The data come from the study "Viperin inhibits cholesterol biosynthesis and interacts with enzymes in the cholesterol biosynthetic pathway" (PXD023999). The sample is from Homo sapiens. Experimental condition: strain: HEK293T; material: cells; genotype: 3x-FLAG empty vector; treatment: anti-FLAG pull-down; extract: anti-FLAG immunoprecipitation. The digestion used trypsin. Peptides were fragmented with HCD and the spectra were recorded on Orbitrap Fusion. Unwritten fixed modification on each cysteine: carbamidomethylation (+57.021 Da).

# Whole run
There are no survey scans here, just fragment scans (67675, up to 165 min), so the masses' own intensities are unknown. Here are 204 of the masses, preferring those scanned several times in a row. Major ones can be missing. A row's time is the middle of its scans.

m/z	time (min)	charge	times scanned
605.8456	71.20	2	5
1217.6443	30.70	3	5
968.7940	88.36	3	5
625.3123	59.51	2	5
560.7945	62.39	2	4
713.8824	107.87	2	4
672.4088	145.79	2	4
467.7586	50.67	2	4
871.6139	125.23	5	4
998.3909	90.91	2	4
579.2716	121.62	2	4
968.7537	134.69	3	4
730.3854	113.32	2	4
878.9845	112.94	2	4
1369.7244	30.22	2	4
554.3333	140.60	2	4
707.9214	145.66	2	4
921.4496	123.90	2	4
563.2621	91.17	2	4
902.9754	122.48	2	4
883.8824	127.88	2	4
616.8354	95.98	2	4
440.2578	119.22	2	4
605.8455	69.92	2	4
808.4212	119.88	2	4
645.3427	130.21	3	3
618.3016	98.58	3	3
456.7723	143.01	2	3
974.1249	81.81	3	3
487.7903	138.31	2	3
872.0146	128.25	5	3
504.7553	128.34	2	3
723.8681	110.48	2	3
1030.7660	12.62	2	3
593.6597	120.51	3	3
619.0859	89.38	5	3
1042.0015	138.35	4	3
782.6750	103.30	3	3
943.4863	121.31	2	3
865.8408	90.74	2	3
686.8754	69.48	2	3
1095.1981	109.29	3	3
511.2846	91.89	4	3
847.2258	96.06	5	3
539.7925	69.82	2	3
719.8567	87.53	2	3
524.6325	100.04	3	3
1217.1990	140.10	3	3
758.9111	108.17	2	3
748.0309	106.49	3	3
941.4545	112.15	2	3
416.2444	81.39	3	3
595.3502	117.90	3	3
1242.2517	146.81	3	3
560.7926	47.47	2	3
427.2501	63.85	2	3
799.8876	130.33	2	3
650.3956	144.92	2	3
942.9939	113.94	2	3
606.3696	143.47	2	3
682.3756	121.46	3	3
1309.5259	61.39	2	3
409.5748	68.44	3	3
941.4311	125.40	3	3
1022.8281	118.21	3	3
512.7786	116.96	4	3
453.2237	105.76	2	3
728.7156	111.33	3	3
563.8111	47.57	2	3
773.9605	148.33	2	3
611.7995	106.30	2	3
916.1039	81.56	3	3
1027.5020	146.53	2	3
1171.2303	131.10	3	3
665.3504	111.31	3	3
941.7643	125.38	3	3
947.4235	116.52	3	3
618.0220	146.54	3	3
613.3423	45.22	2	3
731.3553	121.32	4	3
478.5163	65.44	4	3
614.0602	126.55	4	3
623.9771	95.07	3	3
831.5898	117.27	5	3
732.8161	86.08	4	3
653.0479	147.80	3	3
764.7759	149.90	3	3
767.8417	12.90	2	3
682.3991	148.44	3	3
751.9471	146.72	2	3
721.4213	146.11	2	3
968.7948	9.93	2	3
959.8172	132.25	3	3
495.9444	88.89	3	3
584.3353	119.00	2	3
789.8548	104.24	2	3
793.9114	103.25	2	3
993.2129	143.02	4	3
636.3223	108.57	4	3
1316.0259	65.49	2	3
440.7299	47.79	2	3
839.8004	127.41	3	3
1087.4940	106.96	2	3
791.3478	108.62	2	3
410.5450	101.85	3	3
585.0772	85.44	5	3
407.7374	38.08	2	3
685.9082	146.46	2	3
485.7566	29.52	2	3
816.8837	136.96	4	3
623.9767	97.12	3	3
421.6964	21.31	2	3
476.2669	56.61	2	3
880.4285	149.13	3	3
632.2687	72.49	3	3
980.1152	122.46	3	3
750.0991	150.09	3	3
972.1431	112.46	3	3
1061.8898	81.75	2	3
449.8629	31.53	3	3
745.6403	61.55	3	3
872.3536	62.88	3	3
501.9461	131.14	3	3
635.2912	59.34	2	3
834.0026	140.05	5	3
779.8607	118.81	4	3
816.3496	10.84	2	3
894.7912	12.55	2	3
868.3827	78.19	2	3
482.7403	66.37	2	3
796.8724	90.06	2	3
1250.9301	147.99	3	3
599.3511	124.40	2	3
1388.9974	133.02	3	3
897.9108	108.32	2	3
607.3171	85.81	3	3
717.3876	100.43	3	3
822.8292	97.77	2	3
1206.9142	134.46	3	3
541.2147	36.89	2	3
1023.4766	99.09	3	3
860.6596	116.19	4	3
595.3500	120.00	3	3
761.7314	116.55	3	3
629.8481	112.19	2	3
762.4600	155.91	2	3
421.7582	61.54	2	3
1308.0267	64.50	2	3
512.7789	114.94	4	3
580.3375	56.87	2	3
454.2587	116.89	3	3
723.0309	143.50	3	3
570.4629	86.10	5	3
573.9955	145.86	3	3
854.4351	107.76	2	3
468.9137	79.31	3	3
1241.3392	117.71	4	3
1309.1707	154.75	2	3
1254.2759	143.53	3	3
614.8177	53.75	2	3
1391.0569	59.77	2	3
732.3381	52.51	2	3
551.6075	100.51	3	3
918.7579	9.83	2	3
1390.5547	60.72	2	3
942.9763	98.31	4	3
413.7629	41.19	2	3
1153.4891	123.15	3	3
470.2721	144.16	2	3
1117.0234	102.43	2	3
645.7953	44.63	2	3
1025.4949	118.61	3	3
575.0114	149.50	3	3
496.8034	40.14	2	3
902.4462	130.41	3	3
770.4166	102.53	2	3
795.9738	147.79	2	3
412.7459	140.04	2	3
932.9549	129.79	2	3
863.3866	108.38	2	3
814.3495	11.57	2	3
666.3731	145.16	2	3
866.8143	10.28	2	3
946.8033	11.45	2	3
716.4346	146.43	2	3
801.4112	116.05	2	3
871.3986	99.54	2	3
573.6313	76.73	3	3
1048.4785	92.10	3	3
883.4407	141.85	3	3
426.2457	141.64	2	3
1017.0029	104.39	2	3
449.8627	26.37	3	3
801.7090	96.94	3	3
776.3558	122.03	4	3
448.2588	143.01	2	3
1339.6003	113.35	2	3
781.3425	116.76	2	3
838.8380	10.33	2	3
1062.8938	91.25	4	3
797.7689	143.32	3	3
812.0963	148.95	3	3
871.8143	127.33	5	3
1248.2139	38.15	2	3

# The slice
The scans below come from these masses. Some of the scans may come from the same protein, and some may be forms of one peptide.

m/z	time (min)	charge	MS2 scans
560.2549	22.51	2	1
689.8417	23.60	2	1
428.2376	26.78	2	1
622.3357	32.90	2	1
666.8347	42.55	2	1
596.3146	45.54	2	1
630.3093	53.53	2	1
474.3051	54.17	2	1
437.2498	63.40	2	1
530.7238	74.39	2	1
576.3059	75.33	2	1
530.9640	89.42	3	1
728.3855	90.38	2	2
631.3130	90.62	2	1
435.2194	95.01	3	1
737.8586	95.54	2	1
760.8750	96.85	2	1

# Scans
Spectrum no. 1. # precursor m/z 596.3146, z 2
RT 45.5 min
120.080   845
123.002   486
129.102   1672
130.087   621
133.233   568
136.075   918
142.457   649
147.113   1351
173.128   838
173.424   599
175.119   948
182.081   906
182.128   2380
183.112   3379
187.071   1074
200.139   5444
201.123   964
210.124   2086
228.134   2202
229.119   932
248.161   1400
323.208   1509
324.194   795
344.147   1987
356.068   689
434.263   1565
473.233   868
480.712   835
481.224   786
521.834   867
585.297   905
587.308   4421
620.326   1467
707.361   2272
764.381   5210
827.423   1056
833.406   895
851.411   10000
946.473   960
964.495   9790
Peak identities: 147.11 is y1 +K | 248.16 is y2 +T | 434.26 is y4 +SV | 620.33 is y6 +GE | 707.36 is y7 +S | 764.38 is y8 +G | 851.41 is y9 +S | 964.50 is y10 +L | 228.13 is b2 +QV | 129.10 is y1-H2O | 130.09 is y1-NH3 | 833.41 is y9-H2O | 210.12 is b2-H2O | 323.21 is b3-H2O | 324.19 is b3-NH3 | 200.14 is a2 | 587.31 is prec-H2O++ | 173.13 is int. LS-CO | 183.11 is int. LS-H2O | 187.07 is int. GE | 201.12 is int. LS
Best hit: QVLSGSGESVTK
Probability correct: 99%

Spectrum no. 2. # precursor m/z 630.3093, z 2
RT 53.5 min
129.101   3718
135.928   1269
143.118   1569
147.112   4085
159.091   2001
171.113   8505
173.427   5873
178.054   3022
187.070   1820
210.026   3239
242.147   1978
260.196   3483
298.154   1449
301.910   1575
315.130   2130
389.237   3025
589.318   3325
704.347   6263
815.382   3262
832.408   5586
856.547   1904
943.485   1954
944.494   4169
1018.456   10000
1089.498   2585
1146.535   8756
Peak identities: 147.11 is y1 +K | 260.20 is y2 +I | 389.24 is y3 +E | 589.32 is y5 +AE | 704.35 is y6 +D | 832.41 is y7 +Q | 1018.46 is y9 +GE | 1089.50 is y10 +A | 1146.54 is y11 +G | 171.11 is b2 +LG | 242.15 is b3 +A | 129.10 is y1-H2O | 815.38 is y7-NH3 | 143.12 is a2 | 187.07 is int. GE | 315.13 is int. GEQ
Best hit: LGAGEQDAEEIK
Probability correct: 99%

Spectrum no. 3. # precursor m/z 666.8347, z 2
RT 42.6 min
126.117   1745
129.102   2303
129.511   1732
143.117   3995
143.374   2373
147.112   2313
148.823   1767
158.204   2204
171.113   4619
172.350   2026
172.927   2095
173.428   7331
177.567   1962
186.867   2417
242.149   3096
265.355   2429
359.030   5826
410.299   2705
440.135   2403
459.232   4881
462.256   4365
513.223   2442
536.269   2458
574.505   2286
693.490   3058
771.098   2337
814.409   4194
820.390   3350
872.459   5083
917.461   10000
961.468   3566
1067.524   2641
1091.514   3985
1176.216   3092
Peak identities: 147.11 is y1 +K | 462.26 is y4 +SEV | 820.39 is y8 | 917.46 is y9 +P | 459.23 is y9++ | 1091.51 is y11 +SS | 171.11 is b2 +AV | 242.15 is b3 +A | 129.10 is y1-H2O | 143.12 is a2
Best hit: AVASSPAATN(+0.98)SEVK
Probability correct: 85%

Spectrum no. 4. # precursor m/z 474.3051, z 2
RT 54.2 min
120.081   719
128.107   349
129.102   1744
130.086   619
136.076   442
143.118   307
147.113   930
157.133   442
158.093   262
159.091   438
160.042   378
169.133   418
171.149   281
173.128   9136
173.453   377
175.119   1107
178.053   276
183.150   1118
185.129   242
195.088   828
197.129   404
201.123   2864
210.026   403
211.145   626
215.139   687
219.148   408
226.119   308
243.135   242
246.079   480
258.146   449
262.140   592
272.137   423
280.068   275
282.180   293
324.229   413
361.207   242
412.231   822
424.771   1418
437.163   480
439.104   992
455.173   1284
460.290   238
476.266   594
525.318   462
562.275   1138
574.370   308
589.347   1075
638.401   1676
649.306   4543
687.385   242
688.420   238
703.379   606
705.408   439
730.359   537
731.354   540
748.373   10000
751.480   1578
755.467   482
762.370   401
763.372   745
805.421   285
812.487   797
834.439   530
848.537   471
Peak identities: 147.11 is y1 +K | 412.23 is y3 +HQ | 525.32 is y4 +L | 638.40 is y5 +L | 751.48 is y6 +L | 848.54 is y7 +P | 424.77 is y7++ | 197.13 is b2 +VP | 129.10 is y1-H2O | 130.09 is y1-NH3 | 258.15 is y2-NH3 | 169.13 is a2
Best hit: VPLLLHQK
Probability correct: 90%

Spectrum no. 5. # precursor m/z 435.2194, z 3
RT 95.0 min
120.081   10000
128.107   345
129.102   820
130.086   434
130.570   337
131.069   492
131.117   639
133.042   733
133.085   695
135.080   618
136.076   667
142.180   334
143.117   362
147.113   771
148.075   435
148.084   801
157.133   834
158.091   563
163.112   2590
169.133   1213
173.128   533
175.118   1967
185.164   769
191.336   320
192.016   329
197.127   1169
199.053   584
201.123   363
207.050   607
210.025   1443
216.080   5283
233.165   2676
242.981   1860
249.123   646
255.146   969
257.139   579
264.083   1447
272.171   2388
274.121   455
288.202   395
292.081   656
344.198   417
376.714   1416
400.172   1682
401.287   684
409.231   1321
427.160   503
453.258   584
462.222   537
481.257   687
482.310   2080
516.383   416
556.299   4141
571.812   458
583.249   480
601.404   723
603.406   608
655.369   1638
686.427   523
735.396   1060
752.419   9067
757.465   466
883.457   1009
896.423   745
Peak identities: 175.12 is y1 +R | 272.17 is y2 +P | 409.23 is y3 +H | 556.30 is y4 +F | 655.37 is y5 +V | 752.42 is y6 +P | 376.71 is y6++ | 883.46 is y7 +M | 158.09 is y1-NH3 | 255.15 is y2-NH3 | 735.40 is y6-NH3 | 233.17 is a2 | 169.13 is int. PV-CO | 197.13 is int. PV | 264.08 is int. CM-CO | 274.12 is int. LC | 292.08 is int. CM | 344.20 is int. PVF | 481.26 is int. PVFH | 120.08 is imm. F | 133.04 is imm. C(cam)
Best hit: FLCMPVFHPR
Probability correct: 99%

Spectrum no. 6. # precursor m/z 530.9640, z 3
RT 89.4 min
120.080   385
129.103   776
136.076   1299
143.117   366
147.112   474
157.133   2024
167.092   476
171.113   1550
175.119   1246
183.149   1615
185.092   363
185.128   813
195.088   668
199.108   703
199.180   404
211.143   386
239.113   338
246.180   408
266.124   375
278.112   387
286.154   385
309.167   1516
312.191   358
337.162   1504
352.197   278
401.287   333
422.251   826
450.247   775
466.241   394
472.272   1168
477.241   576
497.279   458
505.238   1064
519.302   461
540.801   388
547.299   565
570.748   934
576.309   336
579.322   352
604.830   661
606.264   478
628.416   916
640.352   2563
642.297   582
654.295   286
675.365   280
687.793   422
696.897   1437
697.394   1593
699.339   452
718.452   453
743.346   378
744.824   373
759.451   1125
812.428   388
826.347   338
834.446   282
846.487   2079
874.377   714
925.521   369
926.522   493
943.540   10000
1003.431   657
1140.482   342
Peak identities: 175.12 is y1 +R | 401.29 is y3 +LL | 628.42 is y5 +NL | 759.45 is y6 +M | 846.49 is y7 +S | 943.54 is y8 +P | 472.27 is y8++ | 540.80 is y9++ +H | 604.83 is y11++ +AG | 640.35 is y12++ +A | 696.90 is y13++ +I | 497.28 is y14+++ +P | 199.11 is b2 +TP | 312.19 is b3 +I | 925.52 is y8-H2O | 926.52 is y8-NH3 | 171.11 is a2 | 157.13 is int. IA-CO | 167.09 is int. GH-CO | 183.15 is int. PI-CO | 185.09 is int. PS | 185.13 is int. IA | 195.09 is int. GH | 211.14 is int. PI | 266.12 is int. AGH | 337.16 is int. AAGH | 547.30 is int. PIAAGH | 697.39 is y13++ iso1
Best hit: TPIAAGHPSMNLLLR
Probability correct: 99%

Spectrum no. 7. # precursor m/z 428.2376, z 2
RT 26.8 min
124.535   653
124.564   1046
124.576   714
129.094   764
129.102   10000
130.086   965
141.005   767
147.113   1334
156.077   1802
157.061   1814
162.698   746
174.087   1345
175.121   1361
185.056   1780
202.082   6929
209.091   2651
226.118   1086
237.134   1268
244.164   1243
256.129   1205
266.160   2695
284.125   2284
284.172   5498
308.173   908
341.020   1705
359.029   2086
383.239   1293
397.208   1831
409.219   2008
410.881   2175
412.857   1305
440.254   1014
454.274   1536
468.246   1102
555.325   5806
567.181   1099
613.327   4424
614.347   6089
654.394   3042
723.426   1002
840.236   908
Peak identities: 147.11 is y1 +K | 284.17 is y2 +H | 383.24 is y3 +V | 454.27 is y4 +A | 555.33 is y5 +T | 654.39 is y6 +V | 202.08 is b2 +SN | 129.10 is y1-H2O | 130.09 is y1-NH3 | 266.16 is y2-H2O | 185.06 is b2-NH3 | 284.13 is b3-NH3 | 174.09 is a2 | 308.17 is int. AVH | 409.22 is int. TAVH
Best hit: SNVTAVHK
Probability correct: 99%

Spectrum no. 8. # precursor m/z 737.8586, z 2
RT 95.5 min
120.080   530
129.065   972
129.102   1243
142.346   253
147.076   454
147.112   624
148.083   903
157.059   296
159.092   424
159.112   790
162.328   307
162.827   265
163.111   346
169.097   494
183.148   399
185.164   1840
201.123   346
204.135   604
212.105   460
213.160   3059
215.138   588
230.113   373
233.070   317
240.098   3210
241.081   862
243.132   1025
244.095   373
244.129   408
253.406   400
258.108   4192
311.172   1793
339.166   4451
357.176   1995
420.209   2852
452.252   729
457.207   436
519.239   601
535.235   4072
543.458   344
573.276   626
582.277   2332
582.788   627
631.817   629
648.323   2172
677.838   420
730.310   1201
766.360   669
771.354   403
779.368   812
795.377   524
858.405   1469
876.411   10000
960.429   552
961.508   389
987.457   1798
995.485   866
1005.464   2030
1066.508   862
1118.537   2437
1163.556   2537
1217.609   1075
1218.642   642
Peak identities: 147.11 is y1 +K | 420.21 is y4 +GTD | 535.24 is y5 +N(+0.98) | 648.32 is y6 +L | 779.37 is y7 +M | 876.41 is y8 +P | 1005.46 is y9 +E | 1118.54 is y10 +L | 1217.61 is y11 +V | 258.11 is b2 +EQ | 357.18 is b3 +V | 129.10 is y1-H2O | 244.13 is y2-H2O | 858.41 is y8-H2O | 240.10 is b2-H2O | 241.08 is b2-NH3 | 339.17 is b3-H2O | 452.25 is b4-H2O | 582.28 is b5-NH3 | 230.11 is a2 | 185.16 is int. VL-CO | 213.16 is int. VL | 215.14 is int. LE-CO | 243.13 is int. LE
Best hit: EQVLEPMLN(+0.98)GTDK
Probability correct: 99%

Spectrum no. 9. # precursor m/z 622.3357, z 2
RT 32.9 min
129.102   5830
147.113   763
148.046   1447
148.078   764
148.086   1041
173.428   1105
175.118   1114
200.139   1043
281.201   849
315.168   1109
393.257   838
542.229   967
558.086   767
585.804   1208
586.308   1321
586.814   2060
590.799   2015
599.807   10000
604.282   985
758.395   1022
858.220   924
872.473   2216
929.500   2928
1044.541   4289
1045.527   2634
Peak identities: 147.11 is y1 +K | 872.47 is y8 | 929.50 is y9 +G | 1044.54 is y10 +D | 586.81 is y11++ +K | 200.14 is b2 +AK | 315.17 is b3 +D | 129.10 is y1-H2O | 758.40 is y7-NH3
Best hit: AKDGPSIQATQK
Probability correct: 90%

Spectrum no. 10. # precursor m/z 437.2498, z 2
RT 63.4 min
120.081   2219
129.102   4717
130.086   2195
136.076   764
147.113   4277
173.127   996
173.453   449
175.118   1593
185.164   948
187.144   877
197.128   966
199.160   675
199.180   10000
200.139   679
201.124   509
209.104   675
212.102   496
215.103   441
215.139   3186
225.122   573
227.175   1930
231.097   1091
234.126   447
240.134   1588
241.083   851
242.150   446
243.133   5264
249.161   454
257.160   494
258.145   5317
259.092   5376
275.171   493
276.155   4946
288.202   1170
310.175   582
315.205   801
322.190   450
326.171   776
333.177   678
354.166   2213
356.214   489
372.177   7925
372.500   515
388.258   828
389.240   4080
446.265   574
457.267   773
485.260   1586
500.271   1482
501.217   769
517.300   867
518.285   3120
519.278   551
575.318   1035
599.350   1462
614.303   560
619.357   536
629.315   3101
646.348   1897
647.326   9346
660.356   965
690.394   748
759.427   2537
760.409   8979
Peak identities: 147.11 is y1 +K | 276.16 is y2 +E | 389.24 is y3 +I | 518.29 is y4 +E | 647.33 is y5 +E | 760.41 is y6 +L | 227.18 is b2 +IL | 356.21 is b3 +E | 485.26 is b4 +E | 129.10 is y1-H2O | 130.09 is y1-NH3 | 258.15 is y2-H2O | 500.27 is y4-H2O | 629.32 is y5-H2O | 199.18 is a2 | 457.27 is a4 | 215.14 is int. LE-CO | 225.12 is int. LE-H2O | 231.10 is int. EE-CO | 241.08 is int. EE-H2O | 243.13 is int. LE | 259.09 is int. EE | 354.17 is int. LEE-H2O | 372.18 is int. LEE | 501.22 is int. EEIE
Best hit: ILEEIEK
Probability correct: 90%

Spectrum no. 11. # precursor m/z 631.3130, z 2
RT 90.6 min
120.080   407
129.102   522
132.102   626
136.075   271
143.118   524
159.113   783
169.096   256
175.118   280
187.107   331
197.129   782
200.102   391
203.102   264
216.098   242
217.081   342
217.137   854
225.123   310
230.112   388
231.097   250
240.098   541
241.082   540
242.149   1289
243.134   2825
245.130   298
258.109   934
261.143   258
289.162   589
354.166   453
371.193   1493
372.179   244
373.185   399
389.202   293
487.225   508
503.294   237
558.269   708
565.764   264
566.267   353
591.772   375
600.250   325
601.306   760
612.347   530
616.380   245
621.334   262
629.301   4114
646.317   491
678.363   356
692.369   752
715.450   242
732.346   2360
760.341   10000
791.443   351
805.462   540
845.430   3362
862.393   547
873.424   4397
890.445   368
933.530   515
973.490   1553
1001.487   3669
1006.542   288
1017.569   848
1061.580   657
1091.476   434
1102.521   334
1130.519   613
Peak identities: 132.10 is y1 +L | 261.14 is y2 +E | 389.20 is y3 +Q | 487.23 is b4 | 558.27 is b5 +A | 629.30 is b6 +A | 760.34 is b7 +M | 873.42 is b8 +L | 1001.49 is b9 +Q | 1130.52 is b10 +E | 565.76 is b10++ | 243.13 is y2-H2O | 371.19 is y3-H2O | 372.18 is y3-NH3 | 601.31 is a6 | 732.35 is a7 | 845.43 is a8 | 973.49 is a9 | 217.08 is int. SE | 217.14 is int. ML-CO | 230.11 is int. QE-CO | 240.10 is int. QE-H2O | 242.15 is int. LQ | 245.13 is int. ML | 258.11 is int. QE | 566.27 is b10++ iso1
Best hit: RNSEAAMLQEL
Probability correct: 99%

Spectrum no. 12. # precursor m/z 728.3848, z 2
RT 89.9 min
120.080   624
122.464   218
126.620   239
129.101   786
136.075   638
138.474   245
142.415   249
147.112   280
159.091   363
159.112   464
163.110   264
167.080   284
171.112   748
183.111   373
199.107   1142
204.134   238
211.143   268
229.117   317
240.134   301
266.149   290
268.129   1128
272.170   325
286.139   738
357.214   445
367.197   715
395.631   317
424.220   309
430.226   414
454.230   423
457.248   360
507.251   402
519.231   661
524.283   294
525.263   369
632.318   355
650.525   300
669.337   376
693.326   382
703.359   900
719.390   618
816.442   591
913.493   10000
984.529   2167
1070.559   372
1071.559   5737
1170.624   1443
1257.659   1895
Peak identities: 272.17 is y2 +PR | 519.23 is y4 +SC | 632.32 is y5 +L | 703.36 is y6 +A | 816.44 is y7 +L | 913.49 is y8 +P | 457.25 is y8++ | 984.53 is y9 +A | 1071.56 is y10 +S | 1170.62 is y11 +V | 1257.66 is y12 +S | 199.11 is b2 +TP | 286.14 is b3 +S | 669.34 is y13-NH3++ | 268.13 is b3-H2O | 367.20 is b4-H2O | 454.23 is b5-H2O | 525.26 is b6-H2O | 171.11 is a2 | 211.14 is int. PL
Best hit: TPSVSAPLALSCPR
Probability correct: 99%

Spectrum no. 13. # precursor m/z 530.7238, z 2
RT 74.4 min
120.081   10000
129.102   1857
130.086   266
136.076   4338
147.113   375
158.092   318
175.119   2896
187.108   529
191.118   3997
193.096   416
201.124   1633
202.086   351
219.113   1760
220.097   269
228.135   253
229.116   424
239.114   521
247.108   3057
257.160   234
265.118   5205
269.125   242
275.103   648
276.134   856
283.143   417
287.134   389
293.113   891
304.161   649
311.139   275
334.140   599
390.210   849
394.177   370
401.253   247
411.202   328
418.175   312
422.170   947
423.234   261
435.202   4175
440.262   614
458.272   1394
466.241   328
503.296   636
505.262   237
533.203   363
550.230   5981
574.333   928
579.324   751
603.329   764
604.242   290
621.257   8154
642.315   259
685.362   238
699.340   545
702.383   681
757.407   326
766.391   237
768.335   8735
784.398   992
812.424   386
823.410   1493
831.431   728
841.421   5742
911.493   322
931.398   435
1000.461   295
Peak identities: 175.12 is y1 +R | 304.16 is y2 +E | 435.20 is y3 +M | 550.23 is y4 +D | 311.14 is y5++ +A | 768.34 is y6 +F | 931.40 is y7 +Y | 293.11 is b2 +EY | 158.09 is y1-NH3 | 287.13 is y2-NH3 | 418.18 is y3-NH3 | 533.20 is y4-NH3 | 604.24 is y5-NH3 | 275.10 is b2-H2O | 422.17 is b3-H2O | 265.12 is a2 | 191.12 is int. FA-CO | 219.11 is int. FA | 334.14 is int. FAD | 120.08 is imm. F | 136.08 is imm. Y
Best hit: EYFADMER
Probability correct: 99%

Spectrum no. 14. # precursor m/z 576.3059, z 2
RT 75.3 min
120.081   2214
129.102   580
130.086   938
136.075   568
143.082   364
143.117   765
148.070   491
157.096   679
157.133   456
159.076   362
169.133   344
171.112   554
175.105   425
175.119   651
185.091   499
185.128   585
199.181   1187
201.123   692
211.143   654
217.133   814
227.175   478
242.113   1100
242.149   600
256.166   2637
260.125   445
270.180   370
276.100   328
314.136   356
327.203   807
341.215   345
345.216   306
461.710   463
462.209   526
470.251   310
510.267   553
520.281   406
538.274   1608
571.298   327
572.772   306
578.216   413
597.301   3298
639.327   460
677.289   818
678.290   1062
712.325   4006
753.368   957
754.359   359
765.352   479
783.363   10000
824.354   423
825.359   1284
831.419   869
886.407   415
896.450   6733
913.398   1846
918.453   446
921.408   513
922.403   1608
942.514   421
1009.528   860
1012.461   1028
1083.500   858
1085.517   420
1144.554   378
Peak identities: 175.12 is y1 +R | 510.27 is y4 +STF | 597.30 is y5 +S | 712.33 is y6 +D | 783.36 is y7 +A | 896.45 is y8 +I | 1009.53 is y9 +I | 143.08 is b2 +AA | 256.17 is b3 +I | 765.35 is y7-H2O | 157.13 is int. AI-CO | 185.13 is int. AI | 199.18 is int. II-CO | 227.18 is int. II | 120.08 is imm. F
Best hit: AAIIADSSTFR
Probability correct: 99%
Further peaks fit a co-eluting peptide: TGFSTSPESPYTHWK, charge 3, m/z 575.60; its peaks: 159.08 is b2 | 470.25 is y3 | 571.30 is y4 | 831.42 is y6 | 918.45 is y7

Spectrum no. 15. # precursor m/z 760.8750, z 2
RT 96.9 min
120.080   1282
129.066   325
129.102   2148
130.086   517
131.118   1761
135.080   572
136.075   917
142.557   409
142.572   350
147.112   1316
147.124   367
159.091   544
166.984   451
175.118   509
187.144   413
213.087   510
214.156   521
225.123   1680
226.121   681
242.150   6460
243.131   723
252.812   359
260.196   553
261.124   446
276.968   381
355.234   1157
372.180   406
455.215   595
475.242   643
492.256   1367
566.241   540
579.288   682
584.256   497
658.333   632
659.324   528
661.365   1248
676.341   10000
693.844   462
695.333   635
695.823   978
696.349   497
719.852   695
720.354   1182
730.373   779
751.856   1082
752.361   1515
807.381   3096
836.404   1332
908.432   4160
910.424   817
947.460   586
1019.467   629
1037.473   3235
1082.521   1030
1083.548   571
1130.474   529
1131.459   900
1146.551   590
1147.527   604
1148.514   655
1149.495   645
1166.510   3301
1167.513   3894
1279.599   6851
Peak identities: 175.12 is y1 +R | 492.26 is y4 +PYG | 579.29 is y5 +S | 676.34 is y6 +P | 807.38 is y7 +M | 908.43 is y8 +T | 1037.47 is y9 +E | 1166.51 is y10 +E | 1279.60 is y11 +L | 242.15 is b2 +LQ | 355.23 is b3 +L | 658.33 is y6-H2O | 1019.47 is y9-H2O | 1148.51 is y10-H2O | 1149.50 is y10-NH3 | 695.33 is y12-H2O++ | 695.82 is y12-NH3++ | 225.12 is b2-NH3 | 696.35 is b6-H2O | 214.16 is a2 | 752.36 is prec-NH3++ | 243.13 is int. LE | 261.12 is int. PY | 136.08 is imm. Y | 1167.51 is y10 iso1
Best hit: LQLEETMPSPYGR
Probability correct: 99%

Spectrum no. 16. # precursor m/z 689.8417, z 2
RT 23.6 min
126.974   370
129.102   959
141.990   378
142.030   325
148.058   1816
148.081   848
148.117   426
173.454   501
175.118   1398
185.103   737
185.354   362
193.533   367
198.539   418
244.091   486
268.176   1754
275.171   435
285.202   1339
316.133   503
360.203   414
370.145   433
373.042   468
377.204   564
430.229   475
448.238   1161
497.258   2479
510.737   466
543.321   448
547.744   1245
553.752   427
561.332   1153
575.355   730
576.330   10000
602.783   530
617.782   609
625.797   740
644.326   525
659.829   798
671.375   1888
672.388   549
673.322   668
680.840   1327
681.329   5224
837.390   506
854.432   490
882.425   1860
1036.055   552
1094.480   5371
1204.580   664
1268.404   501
Peak identities: 175.12 is y1 +R | 360.20 is y3 +GQ | 497.26 is y4 +H | 837.39 is y8 | 1094.48 is y10 +PC | 547.74 is y10++ | 625.80 is y11++ +R | 285.20 is b2 +KR | 882.43 is b8 | 1204.58 is b11 +HGQ | 602.78 is b11++ | 268.18 is b2-NH3 | 854.43 is a8 | 680.84 is prec-H2O++ | 681.33 is prec-NH3++
Best hit: KRPCGPGEHGQR
Probability correct: 99%

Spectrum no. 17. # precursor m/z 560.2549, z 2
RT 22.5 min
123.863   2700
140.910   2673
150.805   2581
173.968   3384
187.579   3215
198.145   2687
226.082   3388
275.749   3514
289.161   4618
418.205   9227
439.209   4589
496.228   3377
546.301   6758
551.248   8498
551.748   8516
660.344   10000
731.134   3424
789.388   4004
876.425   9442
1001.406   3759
Peak identities: 289.16 is y2 +NR | 418.21 is y3 +E | 546.30 is y4 +K | 660.34 is y5 +N | 789.39 is y6 +E | 876.43 is y7 +S | 226.08 is b2-H2O | 551.25 is prec-H2O++ | 551.75 is prec-NH3++
Best hit: ENSENKENR
Probability correct: 99%

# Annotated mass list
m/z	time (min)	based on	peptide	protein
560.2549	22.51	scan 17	ENSENKENR	UBAP2
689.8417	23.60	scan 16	KRPCGPGEHGQR	SPOUT1
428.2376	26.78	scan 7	SNVTAVHK	IDH3A
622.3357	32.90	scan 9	AKDGPSIQATQK	TTF2
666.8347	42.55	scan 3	AVASSPAATN(+0.98)SEVK	CAMSAP3
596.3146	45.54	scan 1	QVLSGSGESVTK	TTF2
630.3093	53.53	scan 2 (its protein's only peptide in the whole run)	LGAGEQDAEEIK	PKN3 (rests on one peptide)
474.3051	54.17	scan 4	VPLLLHQK	TTF2
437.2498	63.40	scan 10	ILEEIEK	CAMSAP3 (or a close relative)
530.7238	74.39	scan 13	EYFADMER	TOP2B
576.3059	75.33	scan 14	AAIIADSSTFR	EIF4G3
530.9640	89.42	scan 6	TPIAAGHPSMNLLLR	IDH3A
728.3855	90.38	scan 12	TPSVSAPLALSCPR	LIMD1
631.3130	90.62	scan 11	RNSEAAMLQEL	PRMT5
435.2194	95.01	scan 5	FLCMPVFHPR	PRMT5
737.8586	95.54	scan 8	EQVLEPMLN(+0.98)GTDK	TOP2B
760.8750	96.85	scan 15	LQLEETMPSPYGR	TOP2B

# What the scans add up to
- Scans 1, 4 and 9: 3 peptides of Transcription termination factor 2 (TTF2, Q9UNY4). These scans cover residues 295-306, 568-575 and 1139-1150 of its 1162 residues.
- Scans 3 and 10: 2 peptides of Calmodulin-regulated spectrin-associated protein 3 (CAMSAP3, Q9P1Y5). These scans cover residues 550-563 and 1146-1152 of its 1249 residues. 1 of the peptides could also come from a close relative.
- Scans 5 and 11: 2 peptides of Protein arginine N-methyltransferase 5 (PRMT5, O14744). These scans cover residues 40-49 and 101-111 of its 637 residues.
- Scans 6 and 7: 2 peptides of Isocitrate dehydrogenase [NAD] subunit alpha, mitochondrial (IDH3A, P50213). These scans cover residues 101-115 and 193-200 of its 366 residues.
- Scans 8, 13 and 15: 3 peptides of DNA topoisomerase 2-beta (TOP2B, Q02880). These scans cover residues 647-654, 958-970 and 1228-1240 of its 1626 residues.